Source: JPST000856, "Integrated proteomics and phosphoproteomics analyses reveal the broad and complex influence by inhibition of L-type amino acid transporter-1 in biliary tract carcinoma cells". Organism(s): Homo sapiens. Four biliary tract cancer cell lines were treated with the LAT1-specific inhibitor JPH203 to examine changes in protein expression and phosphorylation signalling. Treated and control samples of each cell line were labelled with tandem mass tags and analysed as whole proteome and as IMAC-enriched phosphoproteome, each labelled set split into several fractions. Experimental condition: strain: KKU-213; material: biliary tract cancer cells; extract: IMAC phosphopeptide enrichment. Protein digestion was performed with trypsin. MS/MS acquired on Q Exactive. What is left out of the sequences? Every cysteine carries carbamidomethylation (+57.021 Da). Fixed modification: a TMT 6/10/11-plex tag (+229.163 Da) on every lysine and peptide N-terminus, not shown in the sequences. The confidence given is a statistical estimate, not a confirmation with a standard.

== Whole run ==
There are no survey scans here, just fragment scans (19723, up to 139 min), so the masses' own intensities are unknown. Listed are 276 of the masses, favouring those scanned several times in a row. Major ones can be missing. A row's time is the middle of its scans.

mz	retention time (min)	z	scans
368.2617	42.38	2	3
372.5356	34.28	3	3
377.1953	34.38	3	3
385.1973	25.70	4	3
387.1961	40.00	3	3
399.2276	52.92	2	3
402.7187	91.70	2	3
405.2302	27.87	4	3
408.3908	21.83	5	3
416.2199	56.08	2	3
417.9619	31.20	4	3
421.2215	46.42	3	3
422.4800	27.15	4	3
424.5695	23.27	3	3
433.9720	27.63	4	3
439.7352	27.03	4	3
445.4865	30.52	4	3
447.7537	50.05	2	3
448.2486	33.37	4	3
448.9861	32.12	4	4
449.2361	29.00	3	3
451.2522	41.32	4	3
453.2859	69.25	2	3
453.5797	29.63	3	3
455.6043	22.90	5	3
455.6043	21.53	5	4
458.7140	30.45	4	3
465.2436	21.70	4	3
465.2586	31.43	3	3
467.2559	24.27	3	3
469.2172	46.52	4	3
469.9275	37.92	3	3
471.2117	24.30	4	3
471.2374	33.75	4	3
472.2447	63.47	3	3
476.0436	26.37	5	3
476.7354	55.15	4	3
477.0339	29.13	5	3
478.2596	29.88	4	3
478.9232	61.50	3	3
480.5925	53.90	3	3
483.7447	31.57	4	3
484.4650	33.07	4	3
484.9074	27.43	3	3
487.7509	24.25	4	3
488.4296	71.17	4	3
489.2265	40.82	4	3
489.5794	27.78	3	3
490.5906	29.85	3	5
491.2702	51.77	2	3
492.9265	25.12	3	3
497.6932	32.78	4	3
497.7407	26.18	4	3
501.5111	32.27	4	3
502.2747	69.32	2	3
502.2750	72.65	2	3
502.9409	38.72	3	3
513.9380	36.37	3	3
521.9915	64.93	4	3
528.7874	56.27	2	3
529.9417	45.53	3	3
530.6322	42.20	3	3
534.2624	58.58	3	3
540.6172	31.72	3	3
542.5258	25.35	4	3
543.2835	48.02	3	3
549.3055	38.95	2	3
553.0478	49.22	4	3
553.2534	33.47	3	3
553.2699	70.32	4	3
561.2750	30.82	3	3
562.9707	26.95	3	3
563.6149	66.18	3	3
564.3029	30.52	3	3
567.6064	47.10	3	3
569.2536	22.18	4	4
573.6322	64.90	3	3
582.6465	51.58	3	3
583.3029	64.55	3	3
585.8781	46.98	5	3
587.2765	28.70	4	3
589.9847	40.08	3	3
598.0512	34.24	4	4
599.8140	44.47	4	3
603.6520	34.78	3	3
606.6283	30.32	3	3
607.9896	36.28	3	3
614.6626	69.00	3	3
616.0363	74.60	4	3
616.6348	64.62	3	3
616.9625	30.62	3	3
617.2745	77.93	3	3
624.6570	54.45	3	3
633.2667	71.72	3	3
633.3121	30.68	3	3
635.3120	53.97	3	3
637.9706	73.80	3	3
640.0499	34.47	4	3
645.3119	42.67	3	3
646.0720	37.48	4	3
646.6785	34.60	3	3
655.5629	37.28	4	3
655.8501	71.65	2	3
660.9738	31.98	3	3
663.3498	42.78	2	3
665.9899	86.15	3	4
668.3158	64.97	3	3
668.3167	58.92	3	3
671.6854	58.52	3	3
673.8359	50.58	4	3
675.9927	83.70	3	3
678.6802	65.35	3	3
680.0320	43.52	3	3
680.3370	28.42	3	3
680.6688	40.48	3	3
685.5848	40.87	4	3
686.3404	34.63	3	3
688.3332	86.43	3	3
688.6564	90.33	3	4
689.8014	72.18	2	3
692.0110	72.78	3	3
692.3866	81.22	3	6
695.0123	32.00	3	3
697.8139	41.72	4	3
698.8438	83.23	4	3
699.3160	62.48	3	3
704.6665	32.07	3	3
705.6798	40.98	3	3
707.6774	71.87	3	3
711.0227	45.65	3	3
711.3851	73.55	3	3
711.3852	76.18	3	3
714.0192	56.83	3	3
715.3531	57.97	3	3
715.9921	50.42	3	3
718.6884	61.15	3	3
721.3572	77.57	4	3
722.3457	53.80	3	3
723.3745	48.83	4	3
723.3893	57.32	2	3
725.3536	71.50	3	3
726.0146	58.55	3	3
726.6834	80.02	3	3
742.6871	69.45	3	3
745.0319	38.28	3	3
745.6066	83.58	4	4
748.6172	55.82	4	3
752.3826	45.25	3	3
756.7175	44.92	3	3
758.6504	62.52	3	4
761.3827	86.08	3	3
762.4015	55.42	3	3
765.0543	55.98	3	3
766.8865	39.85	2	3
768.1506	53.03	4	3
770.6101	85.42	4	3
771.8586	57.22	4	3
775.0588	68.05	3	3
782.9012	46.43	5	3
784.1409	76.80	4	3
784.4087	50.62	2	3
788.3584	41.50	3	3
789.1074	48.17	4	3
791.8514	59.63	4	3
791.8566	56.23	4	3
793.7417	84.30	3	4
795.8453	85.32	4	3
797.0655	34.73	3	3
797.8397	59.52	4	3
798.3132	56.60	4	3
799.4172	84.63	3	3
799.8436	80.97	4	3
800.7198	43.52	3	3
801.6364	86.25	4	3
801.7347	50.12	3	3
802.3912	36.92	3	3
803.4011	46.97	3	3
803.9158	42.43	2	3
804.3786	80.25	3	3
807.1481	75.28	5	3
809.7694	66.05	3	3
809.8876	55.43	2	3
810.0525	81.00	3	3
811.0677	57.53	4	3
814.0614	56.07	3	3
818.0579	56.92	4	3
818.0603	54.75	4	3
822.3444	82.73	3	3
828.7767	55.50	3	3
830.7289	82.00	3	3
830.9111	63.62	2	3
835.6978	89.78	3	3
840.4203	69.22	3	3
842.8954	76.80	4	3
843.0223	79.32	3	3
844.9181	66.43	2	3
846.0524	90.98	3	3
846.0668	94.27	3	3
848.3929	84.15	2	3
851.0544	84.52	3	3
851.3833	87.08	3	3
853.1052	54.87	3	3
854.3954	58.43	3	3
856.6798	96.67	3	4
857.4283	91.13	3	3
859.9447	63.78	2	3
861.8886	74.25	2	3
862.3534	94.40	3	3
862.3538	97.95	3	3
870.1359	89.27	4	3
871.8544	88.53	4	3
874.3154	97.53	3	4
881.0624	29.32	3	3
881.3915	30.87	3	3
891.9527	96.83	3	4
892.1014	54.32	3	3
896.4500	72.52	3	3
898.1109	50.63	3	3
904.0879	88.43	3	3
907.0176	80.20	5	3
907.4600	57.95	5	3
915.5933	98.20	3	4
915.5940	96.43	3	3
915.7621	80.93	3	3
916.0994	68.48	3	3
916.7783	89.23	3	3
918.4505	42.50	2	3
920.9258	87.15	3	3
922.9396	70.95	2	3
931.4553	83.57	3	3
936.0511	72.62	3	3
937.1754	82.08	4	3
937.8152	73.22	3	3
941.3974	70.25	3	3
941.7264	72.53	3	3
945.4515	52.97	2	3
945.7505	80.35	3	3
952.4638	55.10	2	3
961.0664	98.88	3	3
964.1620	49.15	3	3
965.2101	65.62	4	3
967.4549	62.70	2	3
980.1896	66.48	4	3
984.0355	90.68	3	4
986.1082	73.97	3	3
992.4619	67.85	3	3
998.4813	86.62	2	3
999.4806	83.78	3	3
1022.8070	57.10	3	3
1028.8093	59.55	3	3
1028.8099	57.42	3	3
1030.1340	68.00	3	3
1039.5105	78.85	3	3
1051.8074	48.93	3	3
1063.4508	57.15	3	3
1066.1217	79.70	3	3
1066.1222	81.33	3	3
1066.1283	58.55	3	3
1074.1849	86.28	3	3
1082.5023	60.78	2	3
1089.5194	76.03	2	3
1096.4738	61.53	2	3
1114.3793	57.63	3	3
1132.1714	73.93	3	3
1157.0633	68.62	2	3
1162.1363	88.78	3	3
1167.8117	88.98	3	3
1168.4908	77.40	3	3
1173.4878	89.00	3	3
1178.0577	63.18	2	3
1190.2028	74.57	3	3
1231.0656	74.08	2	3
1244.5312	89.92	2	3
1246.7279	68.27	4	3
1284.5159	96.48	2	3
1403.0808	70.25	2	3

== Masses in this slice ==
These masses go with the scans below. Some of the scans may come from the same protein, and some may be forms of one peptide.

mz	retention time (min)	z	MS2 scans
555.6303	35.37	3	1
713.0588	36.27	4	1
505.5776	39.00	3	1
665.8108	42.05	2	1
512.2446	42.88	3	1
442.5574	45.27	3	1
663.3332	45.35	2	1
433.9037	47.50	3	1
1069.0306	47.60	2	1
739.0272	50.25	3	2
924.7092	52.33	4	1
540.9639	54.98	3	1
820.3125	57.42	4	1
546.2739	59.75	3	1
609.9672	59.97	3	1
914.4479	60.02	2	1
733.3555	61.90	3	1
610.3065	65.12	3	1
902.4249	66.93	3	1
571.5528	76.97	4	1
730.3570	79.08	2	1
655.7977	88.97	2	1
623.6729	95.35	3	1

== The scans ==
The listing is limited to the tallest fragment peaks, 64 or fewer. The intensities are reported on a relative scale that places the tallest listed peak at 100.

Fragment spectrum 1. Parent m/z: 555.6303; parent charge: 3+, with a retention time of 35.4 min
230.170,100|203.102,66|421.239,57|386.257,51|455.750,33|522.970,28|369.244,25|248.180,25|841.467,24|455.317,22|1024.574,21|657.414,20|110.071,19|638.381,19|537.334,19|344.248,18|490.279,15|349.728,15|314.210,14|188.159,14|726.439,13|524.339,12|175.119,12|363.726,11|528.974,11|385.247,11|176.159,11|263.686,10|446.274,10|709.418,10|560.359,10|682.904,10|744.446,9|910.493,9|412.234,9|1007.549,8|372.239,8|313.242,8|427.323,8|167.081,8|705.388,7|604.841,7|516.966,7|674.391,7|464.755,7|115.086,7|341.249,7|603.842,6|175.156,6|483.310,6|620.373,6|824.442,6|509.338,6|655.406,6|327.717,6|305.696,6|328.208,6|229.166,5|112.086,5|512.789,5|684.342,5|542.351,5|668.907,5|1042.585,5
Assignments:
whole tag 230.170
y2 203.102
b6 2+ 421.239
b7-H3PO4 2+ 455.750
parent-H3PO4 3+ 522.970
b6 841.467
y4 657.414
b4-NH3 638.381
b3-NH3 537.334
b5 726.439
b5 2+ 363.726
b5-NH3 709.418
y3 560.359
b9-H3PO4 2+ 682.904
b7-H3PO4 910.493
b6-H2O 2+ 412.234
b8-H3PO4 1007.549
b6-NH3 824.442
b4 655.406
b4 2+ 328.208
immonium R-NH3 112.086
y3-H2O 542.351
Proposed peptide: RPATADS[+79.9663]PKPS - 0.99
Protein: Protein ENL (MLLT1, Q03111)

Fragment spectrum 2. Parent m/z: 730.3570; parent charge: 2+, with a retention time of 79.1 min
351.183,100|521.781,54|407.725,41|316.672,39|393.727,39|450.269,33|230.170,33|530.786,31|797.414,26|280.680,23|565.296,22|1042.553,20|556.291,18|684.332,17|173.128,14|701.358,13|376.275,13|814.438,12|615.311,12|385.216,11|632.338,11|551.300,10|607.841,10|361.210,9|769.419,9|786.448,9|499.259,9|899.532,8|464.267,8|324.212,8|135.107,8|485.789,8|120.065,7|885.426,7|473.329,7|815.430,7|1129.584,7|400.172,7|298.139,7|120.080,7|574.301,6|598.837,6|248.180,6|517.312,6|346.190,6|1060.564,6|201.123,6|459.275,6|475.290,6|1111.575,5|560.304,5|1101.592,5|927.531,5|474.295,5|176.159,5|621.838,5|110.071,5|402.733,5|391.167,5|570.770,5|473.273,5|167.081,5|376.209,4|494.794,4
Assignments:
b7-H3PO4 2+ 521.781
b5-H3PO4 2+ 407.725
whole tag 230.170
b8-H3PO4 2+ 565.296
b7-H3PO4 1042.553
b4-H3PO4 701.358
b5-H3PO4 814.438
b3-NH3 615.311
b3 632.338
b1 361.210
b6-H3PO4 2+ 464.267
y1 120.065
b8-H3PO4 1129.584
b2 517.312
b6-H3PO4 927.531
b9-H3PO4 2+ 621.838
b7 2+ 570.770
Proposed peptide: MRDS[+79.9663]LIDSLT - 0.99
Protein: Eukaryotic translation initiation factor 6 (EIF6, P56537)

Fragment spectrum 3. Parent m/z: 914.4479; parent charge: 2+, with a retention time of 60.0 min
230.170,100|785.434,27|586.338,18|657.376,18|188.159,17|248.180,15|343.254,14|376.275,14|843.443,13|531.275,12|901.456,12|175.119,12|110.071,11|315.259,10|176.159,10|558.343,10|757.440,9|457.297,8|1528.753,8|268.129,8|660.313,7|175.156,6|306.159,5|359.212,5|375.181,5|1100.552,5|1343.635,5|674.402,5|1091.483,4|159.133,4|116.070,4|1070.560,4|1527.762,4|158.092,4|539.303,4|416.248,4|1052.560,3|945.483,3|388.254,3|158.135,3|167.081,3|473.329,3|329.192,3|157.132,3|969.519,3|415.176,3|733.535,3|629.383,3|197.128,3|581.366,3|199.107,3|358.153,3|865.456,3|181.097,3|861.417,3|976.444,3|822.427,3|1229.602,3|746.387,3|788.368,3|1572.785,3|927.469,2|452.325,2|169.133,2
Assignments:
whole tag 230.170
b5 785.434
b3 586.338
b4 657.376
b1 343.254
y1 175.119
a1 315.259
a3 558.343
a5 757.440
b2 457.297
y2 306.159
y3-H3PO4 375.181
b8 1070.560
y1-NH3 158.092
b8-H2O 1052.560
y9-H3PO4 945.483
b7 969.519
a4 629.383
parent-H3PO4 2+ 865.456
Proposed peptide: LNEAQPSTIATS[+79.9663]MR - 0.90
Protein: Eukaryotic translation initiation factor 6 (EIF6, P56537)

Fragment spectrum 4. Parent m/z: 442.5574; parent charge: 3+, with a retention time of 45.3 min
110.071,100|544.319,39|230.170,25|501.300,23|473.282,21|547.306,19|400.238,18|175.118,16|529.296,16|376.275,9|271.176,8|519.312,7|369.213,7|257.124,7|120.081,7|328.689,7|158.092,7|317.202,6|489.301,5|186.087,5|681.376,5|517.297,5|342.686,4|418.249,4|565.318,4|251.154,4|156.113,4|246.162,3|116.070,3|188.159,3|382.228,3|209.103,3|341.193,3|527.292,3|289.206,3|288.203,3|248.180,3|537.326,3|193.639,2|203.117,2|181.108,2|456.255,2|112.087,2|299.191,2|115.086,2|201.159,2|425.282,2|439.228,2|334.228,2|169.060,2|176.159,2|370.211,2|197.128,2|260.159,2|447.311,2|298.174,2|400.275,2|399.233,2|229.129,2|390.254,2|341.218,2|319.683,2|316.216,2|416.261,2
Assignments:
immonium H 110.071
y5 544.319
whole tag 230.170
y4 473.282
b3-H3PO4 547.306
b2-H3PO4 400.238
y1 175.118
y2-NH3 271.176
int AGQ 257.124
immonium F 120.081
y1-NH3 158.092
b1 317.202
int GQ 186.087
y6 681.376
b4-H3PO4 2+ 342.686
int HA 209.103
y6 2+ 341.193
y5-NH3 527.292
a1 289.206
y2 288.203
int HA-CO 181.108
y4-NH3 456.255
immonium R-NH3 112.087
y3-NH3 399.233
y3 416.261
Proposed peptide: ST[+79.9663]FHAGQLR - 0.90; or S[+79.9663]TFHAGQLR - 0.10
Protein: Serine/threonine-protein kinase MARK2 (MARK2, Q7KZI7)

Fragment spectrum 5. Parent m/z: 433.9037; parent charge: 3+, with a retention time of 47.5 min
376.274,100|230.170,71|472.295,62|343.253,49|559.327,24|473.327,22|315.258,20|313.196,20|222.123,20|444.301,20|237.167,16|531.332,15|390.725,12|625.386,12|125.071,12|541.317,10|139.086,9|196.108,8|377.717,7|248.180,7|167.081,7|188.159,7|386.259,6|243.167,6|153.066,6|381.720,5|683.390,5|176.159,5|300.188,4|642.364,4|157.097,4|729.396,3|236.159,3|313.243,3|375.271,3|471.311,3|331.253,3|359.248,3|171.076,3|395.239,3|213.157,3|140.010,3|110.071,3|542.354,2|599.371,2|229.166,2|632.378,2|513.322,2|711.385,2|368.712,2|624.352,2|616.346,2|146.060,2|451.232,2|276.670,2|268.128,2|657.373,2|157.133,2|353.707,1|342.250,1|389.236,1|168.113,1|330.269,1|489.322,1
Assignments:
y1 376.274
whole tag 230.170
b2 472.295
b1 343.253
b3 559.327
y2 473.327
a1 315.258
a2 444.301
y2 2+ 237.167
a3 531.332
b3-H2O 541.317
b4-H2O 642.364
b5-H3PO4 729.396
y1-NH3 359.248
Proposed peptide: LESTS[+79.9663]PK - 0.70; or LEST[+79.9663]SPK - 0.20; or IESTS[+79.9663]PK - 0.05
Protein: Protein ENL (MLLT1, Q03111) (or a close relative)

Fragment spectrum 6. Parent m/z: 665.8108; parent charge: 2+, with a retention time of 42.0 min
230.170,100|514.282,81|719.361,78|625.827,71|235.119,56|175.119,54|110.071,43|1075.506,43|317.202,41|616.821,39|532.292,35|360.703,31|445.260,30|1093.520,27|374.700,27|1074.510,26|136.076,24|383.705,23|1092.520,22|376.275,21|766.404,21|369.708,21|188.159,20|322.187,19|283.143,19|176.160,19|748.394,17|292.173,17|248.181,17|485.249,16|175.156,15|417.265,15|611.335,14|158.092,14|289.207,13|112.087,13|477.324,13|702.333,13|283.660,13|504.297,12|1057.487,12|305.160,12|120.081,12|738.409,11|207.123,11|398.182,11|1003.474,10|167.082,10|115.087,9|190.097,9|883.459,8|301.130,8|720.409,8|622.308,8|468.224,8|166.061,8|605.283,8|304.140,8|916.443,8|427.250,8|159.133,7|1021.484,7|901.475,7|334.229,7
Assignments:
whole tag 230.170
b3-H3PO4 514.282
y5 719.361
int PH 235.119
y1 175.119
immonium H 110.071
b1 317.202
parent-H3PO4 2+ 616.821
b2 445.260
b5-H3PO4 2+ 374.700
immonium Y 136.076
y2 322.187
b5-H3PO4 748.394
y3 485.249
a2 417.265
b4-H3PO4 611.335
y1-NH3 158.092
a1 289.207
immonium R-NH3 112.087
y5-NH3 702.333
y2-NH3 305.160
immonium F 120.081
int PH-CO 207.123
int PHY 398.182
int HY 301.130
y4 622.308
y3-NH3 468.224
y4-NH3 605.283
y7-H3PO4 916.443
b2-H2O 427.250
Proposed peptide: SQS[+79.9663]PHYFR - 0.99
Protein: G patch domain-containing protein 8 (GPATCH8, Q9UKJ3)

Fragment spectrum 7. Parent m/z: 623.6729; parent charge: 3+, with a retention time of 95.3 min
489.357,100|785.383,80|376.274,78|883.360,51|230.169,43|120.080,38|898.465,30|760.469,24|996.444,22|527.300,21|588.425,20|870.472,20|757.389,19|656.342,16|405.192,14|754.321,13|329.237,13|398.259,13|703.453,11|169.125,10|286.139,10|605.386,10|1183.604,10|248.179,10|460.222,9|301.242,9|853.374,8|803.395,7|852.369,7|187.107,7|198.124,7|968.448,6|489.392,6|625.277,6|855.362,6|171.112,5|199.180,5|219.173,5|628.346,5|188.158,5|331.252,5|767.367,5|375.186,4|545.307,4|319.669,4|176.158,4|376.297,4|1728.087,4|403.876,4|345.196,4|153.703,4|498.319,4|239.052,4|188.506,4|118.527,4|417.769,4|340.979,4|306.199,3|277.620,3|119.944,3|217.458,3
Assignments:
y2 489.357
b5-H3PO4 785.383
y1 376.274
b5 883.360
whole tag 230.169
b6-H3PO4 898.465
y5 760.469
b6 996.444
b3-H3PO4 527.300
y3 588.425
b4-H3PO4 656.342
b4 754.321
b1 329.237
b2-H3PO4 398.259
y4 703.453
int LGD 286.139
b9-H3PO4 1183.604
a1 301.242
a6 968.448
b3 625.277
a5 855.362
int LG 171.112
Proposed peptide: VS[+79.9663]EEELLGDVLK - 0.99
Protein: Eukaryotic translation initiation factor 3 subunit B (EIF3B, P55884)

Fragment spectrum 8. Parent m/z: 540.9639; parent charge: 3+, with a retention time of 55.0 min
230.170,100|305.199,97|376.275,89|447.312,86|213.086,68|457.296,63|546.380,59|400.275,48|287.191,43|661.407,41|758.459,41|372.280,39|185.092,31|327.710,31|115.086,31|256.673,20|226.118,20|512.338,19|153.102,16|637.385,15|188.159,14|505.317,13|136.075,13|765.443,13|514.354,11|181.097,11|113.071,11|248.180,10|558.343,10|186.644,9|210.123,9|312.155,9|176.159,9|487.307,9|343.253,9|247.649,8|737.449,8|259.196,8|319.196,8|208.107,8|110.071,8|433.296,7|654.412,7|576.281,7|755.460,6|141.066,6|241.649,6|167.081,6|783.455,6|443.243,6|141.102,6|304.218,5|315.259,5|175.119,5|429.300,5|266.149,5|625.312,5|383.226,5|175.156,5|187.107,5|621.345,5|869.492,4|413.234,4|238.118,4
Assignments:
whole tag 230.170
y1 376.275
y2 447.312
int PD 213.086
b3 457.296
y3 546.380
b2 400.275
b1 287.191
y4 661.407
y5 758.459
a2 372.280
int PD-CO 185.092
int PQ 226.118
b5-H3PO4 637.385
b6-H3PO4 765.443
int PDV 312.155
a1 259.196
a3 429.300
y6-NH3 869.492
Proposed peptide: GIGT[+79.9663]PQPDVAK - 0.98
Protein: Zinc fingers and homeoboxes protein 2 (ZHX2, Q9Y6X8)

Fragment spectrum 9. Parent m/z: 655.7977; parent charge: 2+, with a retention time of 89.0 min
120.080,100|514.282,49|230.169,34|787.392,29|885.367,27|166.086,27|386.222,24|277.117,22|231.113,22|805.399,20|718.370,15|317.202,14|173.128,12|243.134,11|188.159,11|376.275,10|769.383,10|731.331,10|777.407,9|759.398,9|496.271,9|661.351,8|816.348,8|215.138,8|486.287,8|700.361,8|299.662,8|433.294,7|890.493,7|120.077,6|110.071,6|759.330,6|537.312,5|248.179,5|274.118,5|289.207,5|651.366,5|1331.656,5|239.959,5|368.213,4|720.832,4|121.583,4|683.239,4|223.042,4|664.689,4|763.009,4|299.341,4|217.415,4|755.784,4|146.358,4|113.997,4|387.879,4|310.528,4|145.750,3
Assignments:
immonium F 120.080
b3-H3PO4 514.282
whole tag 230.169
b6-H2O 885.367
y1 166.086
b2-H3PO4 386.222
y2-H2O 277.117
b6-H3PO4 805.399
b5-H3PO4 718.370
b1 317.202
int LE 243.134
a4 731.331
b4-H3PO4 661.351
b5 816.348
int LE-CO 215.138
b4 759.330
a1 289.207
Proposed peptide: SS[+79.9663]QFGSLEF - 0.98
Protein: Anaphase-promoting complex subunit CDC26 (CDC26, Q8NHZ8)

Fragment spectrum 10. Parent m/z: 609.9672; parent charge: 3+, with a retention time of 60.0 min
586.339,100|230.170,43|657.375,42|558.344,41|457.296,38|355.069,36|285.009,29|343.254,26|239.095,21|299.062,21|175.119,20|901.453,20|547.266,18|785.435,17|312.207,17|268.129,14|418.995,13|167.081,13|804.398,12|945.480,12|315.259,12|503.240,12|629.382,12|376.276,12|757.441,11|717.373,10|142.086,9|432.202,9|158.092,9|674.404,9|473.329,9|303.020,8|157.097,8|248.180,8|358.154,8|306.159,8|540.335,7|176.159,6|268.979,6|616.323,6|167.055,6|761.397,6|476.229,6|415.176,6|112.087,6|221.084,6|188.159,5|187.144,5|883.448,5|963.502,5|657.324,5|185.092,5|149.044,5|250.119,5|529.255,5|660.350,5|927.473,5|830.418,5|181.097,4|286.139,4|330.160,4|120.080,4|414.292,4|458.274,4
The same neutral mass as scan 3, in a different charge state and at about the same time. Shared peaks include that scan's b1, b2, b3, b4, b5, y1 and y2.
Assignments:
b3 586.339
whole tag 230.170
b4 657.375
a3 558.344
b2 457.296
b1 343.254
y1 175.119
y5-H3PO4 547.266
b5 785.435
int PST-H2O 268.129
int PS-H2O 167.081
y9-H3PO4 945.480
a1 315.259
a4 629.382
a5 757.441
y1-NH3 158.092
int PS-CO 157.097
y2 306.159
y7-H3PO4 761.397
y4-H3PO4 476.229
immonium R-NH3 112.087
int PS 185.092
y6-H3PO4 660.350
int PST 286.139
Proposed peptide: LNEAQPSTIATS[+79.9663]MR - 0.55; or LNEAQPSTIAT[+79.9663]SMR - 0.40
Protein: Eukaryotic translation initiation factor 6 (EIF6, P56537)

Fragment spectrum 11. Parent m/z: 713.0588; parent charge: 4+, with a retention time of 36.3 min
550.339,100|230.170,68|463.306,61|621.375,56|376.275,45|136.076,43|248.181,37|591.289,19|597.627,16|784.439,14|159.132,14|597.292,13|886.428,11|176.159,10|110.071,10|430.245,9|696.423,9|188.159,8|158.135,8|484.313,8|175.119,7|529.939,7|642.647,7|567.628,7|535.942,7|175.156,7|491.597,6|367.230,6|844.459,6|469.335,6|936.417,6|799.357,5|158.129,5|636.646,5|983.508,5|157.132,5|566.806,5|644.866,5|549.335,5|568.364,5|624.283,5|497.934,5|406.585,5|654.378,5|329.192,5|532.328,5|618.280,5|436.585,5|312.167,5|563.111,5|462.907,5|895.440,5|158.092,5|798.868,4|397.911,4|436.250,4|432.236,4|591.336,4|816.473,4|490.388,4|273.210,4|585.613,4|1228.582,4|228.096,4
Assignments:
y3 550.339
whole tag 230.170
y2 463.306
y4 621.375
y1 376.275
immonium Y 136.076
y5 784.439
immonium H 110.071
b4 2+ 484.313
b1 367.230
b7-H3PO4 2+ 644.866
y3-H2O 532.328
b7 3+ 462.907
b2-H2O 436.250
Proposed peptide: HSKRS[+79.9663]HDS[+79.9663]DDS[+79.9663]DYASSK - 0.60; or HS[+79.9663]KRSHDS[+79.9663]DDS[+79.9663]DYASSK - 0.25
Protein: G patch domain-containing protein 8 (GPATCH8, Q9UKJ3)

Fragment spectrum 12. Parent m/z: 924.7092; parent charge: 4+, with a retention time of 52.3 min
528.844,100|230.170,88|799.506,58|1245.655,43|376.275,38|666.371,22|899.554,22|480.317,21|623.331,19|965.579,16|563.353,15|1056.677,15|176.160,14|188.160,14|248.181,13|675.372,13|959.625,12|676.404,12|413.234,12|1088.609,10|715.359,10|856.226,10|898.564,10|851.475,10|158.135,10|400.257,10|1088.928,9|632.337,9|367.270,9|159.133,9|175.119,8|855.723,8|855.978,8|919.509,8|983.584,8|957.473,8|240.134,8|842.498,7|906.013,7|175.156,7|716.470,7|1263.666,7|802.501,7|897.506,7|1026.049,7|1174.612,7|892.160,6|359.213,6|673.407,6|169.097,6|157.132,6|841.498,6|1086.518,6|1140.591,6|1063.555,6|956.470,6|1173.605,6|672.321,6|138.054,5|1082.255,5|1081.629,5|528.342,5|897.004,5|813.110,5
Assignments: nothing assigned
Proposed peptide: none found

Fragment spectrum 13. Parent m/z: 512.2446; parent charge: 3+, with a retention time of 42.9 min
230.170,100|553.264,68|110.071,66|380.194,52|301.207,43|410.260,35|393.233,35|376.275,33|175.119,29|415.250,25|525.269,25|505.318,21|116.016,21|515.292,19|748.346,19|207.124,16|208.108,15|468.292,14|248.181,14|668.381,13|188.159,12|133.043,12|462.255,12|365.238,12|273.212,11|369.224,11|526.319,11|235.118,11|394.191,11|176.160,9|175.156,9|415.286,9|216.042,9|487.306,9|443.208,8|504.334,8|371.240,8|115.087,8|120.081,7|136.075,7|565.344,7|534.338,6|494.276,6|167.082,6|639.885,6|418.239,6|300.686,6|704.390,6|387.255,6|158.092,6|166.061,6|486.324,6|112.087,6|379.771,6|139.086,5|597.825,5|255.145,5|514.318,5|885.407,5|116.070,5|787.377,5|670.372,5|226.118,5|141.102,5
Assignments:
whole tag 230.170
b2 553.264
immonium H 110.071
b1 393.233
y1 376.275
a2 525.269
y2 505.318
y3 748.346
immonium C(cam) 133.043
a1 365.238
b4 2+ 394.191
immonium Y(ph) 216.042
y2-H2O 487.306
y4 2+ 443.208
immonium Y 136.075
y4 885.407
b4 787.377
Proposed peptide: YCPHY[+79.9663]EK - 0.99
Protein: Ephrin-B1 (EFNB1, P98172)

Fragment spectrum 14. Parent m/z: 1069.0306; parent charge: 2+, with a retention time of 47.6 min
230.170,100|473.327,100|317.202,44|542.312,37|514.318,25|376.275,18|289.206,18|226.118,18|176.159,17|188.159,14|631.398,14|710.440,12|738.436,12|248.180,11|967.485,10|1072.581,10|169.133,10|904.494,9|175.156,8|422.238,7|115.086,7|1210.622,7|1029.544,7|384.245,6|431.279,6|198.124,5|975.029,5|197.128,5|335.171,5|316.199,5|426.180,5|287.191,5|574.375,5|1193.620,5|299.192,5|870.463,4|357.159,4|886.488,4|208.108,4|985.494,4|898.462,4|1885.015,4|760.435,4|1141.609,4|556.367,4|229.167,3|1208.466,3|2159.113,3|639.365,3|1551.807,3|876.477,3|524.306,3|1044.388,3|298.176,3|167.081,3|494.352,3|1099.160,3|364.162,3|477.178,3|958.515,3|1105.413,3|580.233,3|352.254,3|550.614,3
Assignments:
whole tag 230.170
y2 473.327
b1 317.202
b3 542.312
a3 514.318
y1 376.275
a1 289.206
int PQ 226.118
y4 631.398
a5 710.440
b5 738.436
b7-H3PO4 967.485
y9 1072.581
int PV-CO 169.133
y7 904.494
int PQPV 422.238
int PQ-CO 198.124
int PV 197.128
y3 574.375
a6 870.463
int PVC 357.159
y7-H2O 886.488
b6 898.462
y5 760.435
y10-H3PO4 1141.609
y3-H2O 556.367
b4 639.365
b3-H2O 524.306
Proposed peptide: SPQPVCS[+79.9663]PAGSEGTPK - 0.90
Protein: Nipped-B-like protein (NIPBL, Q6KC79)

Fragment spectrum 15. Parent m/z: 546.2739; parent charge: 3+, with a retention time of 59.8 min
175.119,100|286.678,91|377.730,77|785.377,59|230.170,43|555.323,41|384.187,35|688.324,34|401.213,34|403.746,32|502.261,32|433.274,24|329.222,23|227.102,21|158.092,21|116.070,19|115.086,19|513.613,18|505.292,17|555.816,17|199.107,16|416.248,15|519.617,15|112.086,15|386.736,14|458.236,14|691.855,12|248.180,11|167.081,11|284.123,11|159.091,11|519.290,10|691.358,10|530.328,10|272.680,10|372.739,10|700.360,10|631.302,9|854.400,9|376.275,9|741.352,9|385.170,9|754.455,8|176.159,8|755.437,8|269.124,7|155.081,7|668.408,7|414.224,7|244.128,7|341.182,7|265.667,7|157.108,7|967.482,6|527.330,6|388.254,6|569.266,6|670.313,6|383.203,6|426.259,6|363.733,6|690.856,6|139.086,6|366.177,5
Assignments:
y1 175.119
b2 2+ 286.678
b4-H3PO4 2+ 377.730
y7 785.377
whole tag 230.170
b2-NH3 555.323
y3-NH3 384.187
y6 688.324
y3 401.213
y4 502.261
int PE 227.102
y1-NH3 158.092
parent-H3PO4 3+ 513.613
int TP 199.107
b1 416.248
immonium R-NH3 112.086
int PGE 284.123
immonium W 159.091
b7-H3PO4 2+ 519.290
y5 631.302
y8-H3PO4 854.400
int PGET 385.170
b4-H3PO4 754.455
int PG 155.081
b3-NH3 668.408
y1-H2O 157.108
y9-H3PO4 967.482
a1 388.254
y6-H2O 670.313
y3-H2O 383.203
b5-H3PO4 2+ 426.259
Proposed peptide: WRLS[+79.9663]PGETPER - 0.99
Protein: Phostensin (PPP1R18, Q6NYC8)

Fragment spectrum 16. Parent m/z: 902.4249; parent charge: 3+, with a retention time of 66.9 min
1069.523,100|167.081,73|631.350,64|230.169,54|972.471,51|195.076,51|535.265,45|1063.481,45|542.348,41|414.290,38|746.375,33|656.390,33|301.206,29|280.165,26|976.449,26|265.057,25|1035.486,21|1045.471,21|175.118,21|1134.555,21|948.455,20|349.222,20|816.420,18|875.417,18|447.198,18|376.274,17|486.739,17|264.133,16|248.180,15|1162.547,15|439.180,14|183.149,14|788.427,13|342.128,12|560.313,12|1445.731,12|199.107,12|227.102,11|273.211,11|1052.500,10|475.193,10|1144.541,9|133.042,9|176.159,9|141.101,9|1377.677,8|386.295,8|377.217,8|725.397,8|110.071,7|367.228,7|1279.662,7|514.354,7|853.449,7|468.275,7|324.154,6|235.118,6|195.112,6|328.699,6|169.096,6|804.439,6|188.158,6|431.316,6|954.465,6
Assignments:
y11 1069.523
y7 631.350
whole tag 230.169
y10 972.471
y11 2+ 535.265
b7 1063.481
b3 542.348
b2 414.290
y8 746.375
b4 656.390
b1 301.206
b6 976.449
int PS[+79.9663] 265.057
a7 1035.486
b7-H2O 1045.471
y1 175.118
a8 1134.555
a6 948.455
b5 816.420
y9 875.417
y10 2+ 486.739
b8 1162.547
int PPED 439.180
a5 788.427
int PED 342.128
y6 560.313
y15-H3PO4 1445.731
int PE-CO 199.107
int PE 227.102
a1 273.211
y11-NH3 1052.500
int PS[+79.9663]PL 475.193
b8-H2O 1144.541
immonium C(cam) 133.042
a2 386.295
y13 1279.662
a3 514.354
int PPE 324.154
int PP 195.112
y10-H2O 954.465
Proposed peptide: ALQNCCSVPS[+79.9663]PLPPEDAGTGGLR - 0.99
Protein: Phostensin (PPP1R18, Q6NYC8)

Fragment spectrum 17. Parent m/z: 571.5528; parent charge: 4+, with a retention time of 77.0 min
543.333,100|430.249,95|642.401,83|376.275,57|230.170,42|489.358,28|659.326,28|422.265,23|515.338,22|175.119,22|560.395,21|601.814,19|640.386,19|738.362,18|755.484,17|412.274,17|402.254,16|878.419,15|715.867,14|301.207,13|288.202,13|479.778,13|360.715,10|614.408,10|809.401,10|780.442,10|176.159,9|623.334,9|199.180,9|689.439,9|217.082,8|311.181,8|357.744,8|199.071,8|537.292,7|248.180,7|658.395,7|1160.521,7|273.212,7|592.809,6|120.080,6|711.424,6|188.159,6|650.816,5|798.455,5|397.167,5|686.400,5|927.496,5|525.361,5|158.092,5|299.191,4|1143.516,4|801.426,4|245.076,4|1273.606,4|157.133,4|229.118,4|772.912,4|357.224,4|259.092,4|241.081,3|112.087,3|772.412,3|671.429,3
Assignments:
b3 543.333
b2 430.249
b4 642.401
whole tag 230.170
y9-H3PO4 2+ 659.326
y5-H3PO4 2+ 422.265
a3 515.338
y1 175.119
y8-H3PO4 2+ 601.814
b5 755.484
a2 402.254
y10-H3PO4 2+ 715.867
b1 301.207
y2 288.202
y6-H3PO4 2+ 479.778
a4 614.408
int DE-CO 217.082
y4-H3PO4 2+ 357.744
y7-H3PO4 2+ 537.292
a1 273.212
y1-NH3 158.092
int DE 245.076
int ID 229.118
y11-H3PO4 2+ M+1 772.912
y3-H3PO4 357.224
immonium R-NH3 112.087
y11-H3PO4 2+ 772.412
Proposed peptide: AELVLIDEDDEKS[+79.9663]LR - 0.99
Protein: Isoform 6 of PALM2-AKAP2 fusion protein (PALM2AKAP2, Q9Y2D5-8) (or a close relative)

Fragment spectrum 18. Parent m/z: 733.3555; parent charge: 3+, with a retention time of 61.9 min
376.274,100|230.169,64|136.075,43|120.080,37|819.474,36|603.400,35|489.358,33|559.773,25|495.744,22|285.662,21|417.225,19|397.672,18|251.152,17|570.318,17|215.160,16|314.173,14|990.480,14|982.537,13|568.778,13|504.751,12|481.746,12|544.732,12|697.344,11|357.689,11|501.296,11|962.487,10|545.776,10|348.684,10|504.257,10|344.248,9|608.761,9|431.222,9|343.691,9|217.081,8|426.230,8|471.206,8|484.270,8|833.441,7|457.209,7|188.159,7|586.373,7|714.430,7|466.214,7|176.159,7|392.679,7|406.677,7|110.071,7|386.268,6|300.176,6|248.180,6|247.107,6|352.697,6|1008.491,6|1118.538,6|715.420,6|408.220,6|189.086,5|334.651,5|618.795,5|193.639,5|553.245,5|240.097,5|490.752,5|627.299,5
Assignments:
y1 376.274
whole tag 230.169
immonium Y 136.075
immonium F 120.080
y5 819.474
y3 603.400
y2 489.358
b8-H3PO4 2+ 559.773
b7-H3PO4 2+ 495.744
b3-H3PO4 2+ 285.662
b5-H2O 2+ 397.672
b2 2+ 251.152
b3-H3PO4 570.318
b4-H3PO4 2+ 314.173
b7-H3PO4 990.480
y6 982.537
b7 2+ 544.732
b5-H3PO4 2+ 357.689
b2 501.296
b8 2+ 608.761
b6-H3PO4 2+ 431.222
int SE 217.081
b6-H2O 2+ 471.206
b2-NH3 484.270
y3-NH3 586.373
y4-H2O 714.430
b5 2+ 406.677
b1 386.268
b8-H3PO4 1118.538
y4-NH3 715.420
int SE-CO 189.086
b3 2+ 334.651
b1 2+ 193.639
Proposed peptide: RDS[+79.9663]GSFEQYSENIK - 0.99
Protein: Abnormal spindle-like microcephaly-associated protein (ASPM, Q8IZT6)

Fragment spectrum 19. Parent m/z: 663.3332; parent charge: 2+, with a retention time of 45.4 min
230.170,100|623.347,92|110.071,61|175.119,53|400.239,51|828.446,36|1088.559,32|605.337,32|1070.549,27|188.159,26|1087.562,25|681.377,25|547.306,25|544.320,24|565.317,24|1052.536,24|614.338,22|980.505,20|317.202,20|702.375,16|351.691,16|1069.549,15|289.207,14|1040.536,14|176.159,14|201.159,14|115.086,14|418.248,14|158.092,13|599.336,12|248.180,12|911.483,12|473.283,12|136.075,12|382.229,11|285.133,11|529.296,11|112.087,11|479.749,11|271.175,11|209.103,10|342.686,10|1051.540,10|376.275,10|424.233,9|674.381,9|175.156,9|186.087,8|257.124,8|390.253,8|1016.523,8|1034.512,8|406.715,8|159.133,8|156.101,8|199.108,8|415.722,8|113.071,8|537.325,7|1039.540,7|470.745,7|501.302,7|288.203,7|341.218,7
The same neutral mass as scan 4, in a different charge state and at about the same time. Shared peaks include scan 4's b1, y1, y2, y4, y5 and y6.
Assignments:
whole tag 230.170
immonium H 110.071
y1 175.119
b2-H3PO4 400.239
y7 828.446
y6 681.377
b3-H3PO4 547.306
y5 544.320
parent-H3PO4 2+ 614.338
b1 317.202
a1 289.207
y1-NH3 158.092
y8-H3PO4 911.483
y4 473.283
immonium R-NH3 112.087
y2-NH3 271.175
b4-H3PO4 2+ 342.686
int AGQ 257.124
b6-H3PO4 2+ 406.715
b7-H3PO4 2+ 470.745
y2 288.203
Proposed peptide: ST[+79.9663]FHAGQLR - 0.99
Protein: Serine/threonine-protein kinase MARK2 (MARK2, Q7KZI7)

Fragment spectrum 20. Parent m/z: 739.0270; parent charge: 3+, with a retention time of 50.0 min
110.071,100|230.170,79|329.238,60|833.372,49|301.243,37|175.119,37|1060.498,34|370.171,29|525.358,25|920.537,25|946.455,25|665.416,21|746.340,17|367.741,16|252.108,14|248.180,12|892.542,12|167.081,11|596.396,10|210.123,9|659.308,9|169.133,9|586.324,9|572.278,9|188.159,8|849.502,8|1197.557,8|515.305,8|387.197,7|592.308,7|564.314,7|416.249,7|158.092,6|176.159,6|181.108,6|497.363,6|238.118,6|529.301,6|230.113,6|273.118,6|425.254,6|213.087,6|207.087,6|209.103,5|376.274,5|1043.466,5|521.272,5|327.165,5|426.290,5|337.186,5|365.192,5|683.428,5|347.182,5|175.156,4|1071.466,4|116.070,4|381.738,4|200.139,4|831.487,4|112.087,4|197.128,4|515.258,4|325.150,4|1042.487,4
Assignments:
immonium H 110.071
whole tag 230.170
b1 329.238
y9 833.372
a1 301.243
y1 175.119
y11 1060.498
y3-NH3 370.171
b3 525.358
b8-H3PO4 920.537
y10 946.455
b5-H3PO4 665.416
y8 746.340
int HN 252.108
b4 596.396
y7 659.308
int PV-CO 169.133
b10-H3PO4 2+ 586.324
y6 572.278
b7-H3PO4 849.502
y12 1197.557
y3 387.197
y1-NH3 158.092
int AH-CO 181.108
a3 497.363
b9-H3PO4 2+ 529.301
y2-NH3 273.118
int PD 213.087
int AH 209.103
y11-NH3 1043.466
b2 426.290
int HNI 365.192
immonium R-NH3 112.087
int PV 197.128
y5 515.258
y11-H2O 1042.487
Proposed peptide: VPVAS[+79.9663]PSAHNISSSGGAPDR - 0.60; or VPVASPS[+79.9663]AHNISSSGGAPDR - 0.40
Protein: Serine/threonine-protein kinase MARK2 (MARK2, Q7KZI7)

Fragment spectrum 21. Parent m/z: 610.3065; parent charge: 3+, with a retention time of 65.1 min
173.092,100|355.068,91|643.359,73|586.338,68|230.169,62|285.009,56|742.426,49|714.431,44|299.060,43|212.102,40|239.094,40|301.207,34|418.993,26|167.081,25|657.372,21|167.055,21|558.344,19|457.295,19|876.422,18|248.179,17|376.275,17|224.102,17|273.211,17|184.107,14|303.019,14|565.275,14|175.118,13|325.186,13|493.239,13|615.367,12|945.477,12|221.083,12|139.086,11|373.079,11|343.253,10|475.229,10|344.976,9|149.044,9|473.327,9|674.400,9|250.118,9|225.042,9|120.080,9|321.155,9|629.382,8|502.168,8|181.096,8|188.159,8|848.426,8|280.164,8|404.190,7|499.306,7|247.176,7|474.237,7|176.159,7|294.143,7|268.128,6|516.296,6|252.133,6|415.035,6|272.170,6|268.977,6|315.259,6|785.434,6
Assignments:
b3 586.338
whole tag 230.169
b4 657.372
a3 558.344
b2 457.295
y5 565.275
y1 175.118
y9-H3PO4 945.477
b1 343.253
a4 629.382
y8-H3PO4 848.426
a1 315.259
b5 785.434
Proposed peptide: LNEAQPS[+79.9663]TIATSMR isolated at M+1 - 0.45; or LNEAQPST[+79.9663]IATSMR isolated at M+1 - 0.35
Protein: Eukaryotic translation initiation factor 6 (EIF6, P56537), if the peptide is right

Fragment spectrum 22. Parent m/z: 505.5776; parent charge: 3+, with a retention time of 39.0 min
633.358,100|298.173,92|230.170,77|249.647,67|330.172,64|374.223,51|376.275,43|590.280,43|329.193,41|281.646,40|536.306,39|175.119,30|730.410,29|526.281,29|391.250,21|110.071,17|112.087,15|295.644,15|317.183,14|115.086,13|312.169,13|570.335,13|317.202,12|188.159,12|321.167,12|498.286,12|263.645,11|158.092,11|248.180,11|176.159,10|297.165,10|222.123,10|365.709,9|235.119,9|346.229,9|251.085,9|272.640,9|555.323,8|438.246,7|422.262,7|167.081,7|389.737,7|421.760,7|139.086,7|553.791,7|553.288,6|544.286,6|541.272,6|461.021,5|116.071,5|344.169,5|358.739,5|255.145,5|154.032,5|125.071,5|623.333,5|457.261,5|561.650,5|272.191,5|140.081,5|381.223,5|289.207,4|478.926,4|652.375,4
Assignments:
y3 633.358
whole tag 230.170
b2 374.223
y1 376.275
b4-H3PO4 590.280
y2 536.306
y4 730.410
y3 2+ 317.183
b1 317.202
y4 2+ 365.709
a2 346.229
b3-CH4SO 457.261
a1 289.207
Proposed peptide: SGM[+15.9949]S[+79.9663]PPPCK - 0.99
Protein: Epithelial splicing regulatory protein 2 (ESRP2, Q9H6T0)

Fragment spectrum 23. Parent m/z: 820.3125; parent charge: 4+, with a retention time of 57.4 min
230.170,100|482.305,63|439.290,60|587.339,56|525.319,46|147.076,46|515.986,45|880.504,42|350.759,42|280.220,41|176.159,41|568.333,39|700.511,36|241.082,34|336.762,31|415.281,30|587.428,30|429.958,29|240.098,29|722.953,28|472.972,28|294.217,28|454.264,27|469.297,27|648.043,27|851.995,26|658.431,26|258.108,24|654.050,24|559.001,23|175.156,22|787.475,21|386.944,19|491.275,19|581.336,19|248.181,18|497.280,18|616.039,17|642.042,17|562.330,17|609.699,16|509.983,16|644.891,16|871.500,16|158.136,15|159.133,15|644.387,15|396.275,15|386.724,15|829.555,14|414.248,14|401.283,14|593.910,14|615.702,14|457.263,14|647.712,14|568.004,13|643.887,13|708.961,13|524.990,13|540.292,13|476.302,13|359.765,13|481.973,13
Assignments: nothing assigned
Proposed peptide: not identified

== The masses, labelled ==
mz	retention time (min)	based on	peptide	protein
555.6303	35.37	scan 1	RPATADS[+79.9663]PKPS	MLLT1
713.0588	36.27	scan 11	HSKRS[+79.9663]HDS[+79.9663]DDS[+79.9663]DYASSK (site uncertain)	GPATCH8
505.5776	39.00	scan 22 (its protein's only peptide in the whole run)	SGM[+15.9949]S[+79.9663]PPPCK	ESRP2 (rests on one peptide)
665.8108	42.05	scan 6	SQS[+79.9663]PHYFR	GPATCH8
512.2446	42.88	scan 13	YCPHY[+79.9663]EK	EFNB1
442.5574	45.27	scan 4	ST[+79.9663]FHAGQLR (site uncertain)	MARK2
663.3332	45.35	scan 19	ST[+79.9663]FHAGQLR	MARK2
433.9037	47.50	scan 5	LESTS[+79.9663]PK (site uncertain)	MLLT1 (or a close relative)
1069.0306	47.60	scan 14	SPQPVCS[+79.9663]PAGSEGTPK	NIPBL
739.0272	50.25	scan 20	VPVAS[+79.9663]PSAHNISSSGGAPDR (site uncertain)	MARK2
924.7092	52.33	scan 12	unassigned	-
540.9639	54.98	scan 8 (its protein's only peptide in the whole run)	GIGT[+79.9663]PQPDVAK	ZHX2 (rests on one peptide)
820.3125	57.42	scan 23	unassigned	-
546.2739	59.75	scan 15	WRLS[+79.9663]PGETPER	PPP1R18
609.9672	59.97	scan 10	LNEAQPSTIATS[+79.9663]MR (site uncertain)	EIF6
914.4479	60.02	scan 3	LNEAQPSTIATS[+79.9663]MR	EIF6
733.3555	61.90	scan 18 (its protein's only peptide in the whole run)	RDS[+79.9663]GSFEQYSENIK	ASPM (rests on one peptide)
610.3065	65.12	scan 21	LNEAQPS[+79.9663]TIATSMR isolated at M+1 (only a guess)	EIF6, if the peptide is right
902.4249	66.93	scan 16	ALQNCCSVPS[+79.9663]PLPPEDAGTGGLR	PPP1R18
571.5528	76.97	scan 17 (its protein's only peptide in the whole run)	AELVLIDEDDEKS[+79.9663]LR	PALM2AKAP2 (or a close relative) (rests on one peptide)
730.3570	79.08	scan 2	MRDS[+79.9663]LIDSLT	EIF6
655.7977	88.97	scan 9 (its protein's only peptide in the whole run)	SS[+79.9663]QFGSLEF	CDC26 (rests on one peptide)
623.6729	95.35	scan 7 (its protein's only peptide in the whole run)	VS[+79.9663]EEELLGDVLK	EIF3B (rests on one peptide)

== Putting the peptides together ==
- Scans 1 and 5: 2 peptides of Protein ENL (MLLT1, Q03111). These scans cover residues 263-269 and 286-296 of its 559 residues. 1 of the peptides could also come from a close relative.
- Scans 2, 3 and 10: 2 peptides of Eukaryotic translation initiation factor 6 (EIF6, P56537). These scans cover residues 224-245 of its 245 residues. Scan 21 may belong here too.
- Scans 4, 19 and 20: 2 peptides of Serine/threonine-protein kinase MARK2 (MARK2, Q7KZI7). These scans cover residues 565-584 and 595-603 of its 788 residues.
- Scans 6 and 11: 2 peptides of G patch domain-containing protein 8 (GPATCH8, Q9UKJ3). These scans cover residues 904-920 and 1033-1040 of its 1502 residues.
- Scans 15 and 16: 2 peptides of Phostensin (PPP1R18, Q6NYC8). These scans cover residues 192-202 and 392-414 of its 613 residues.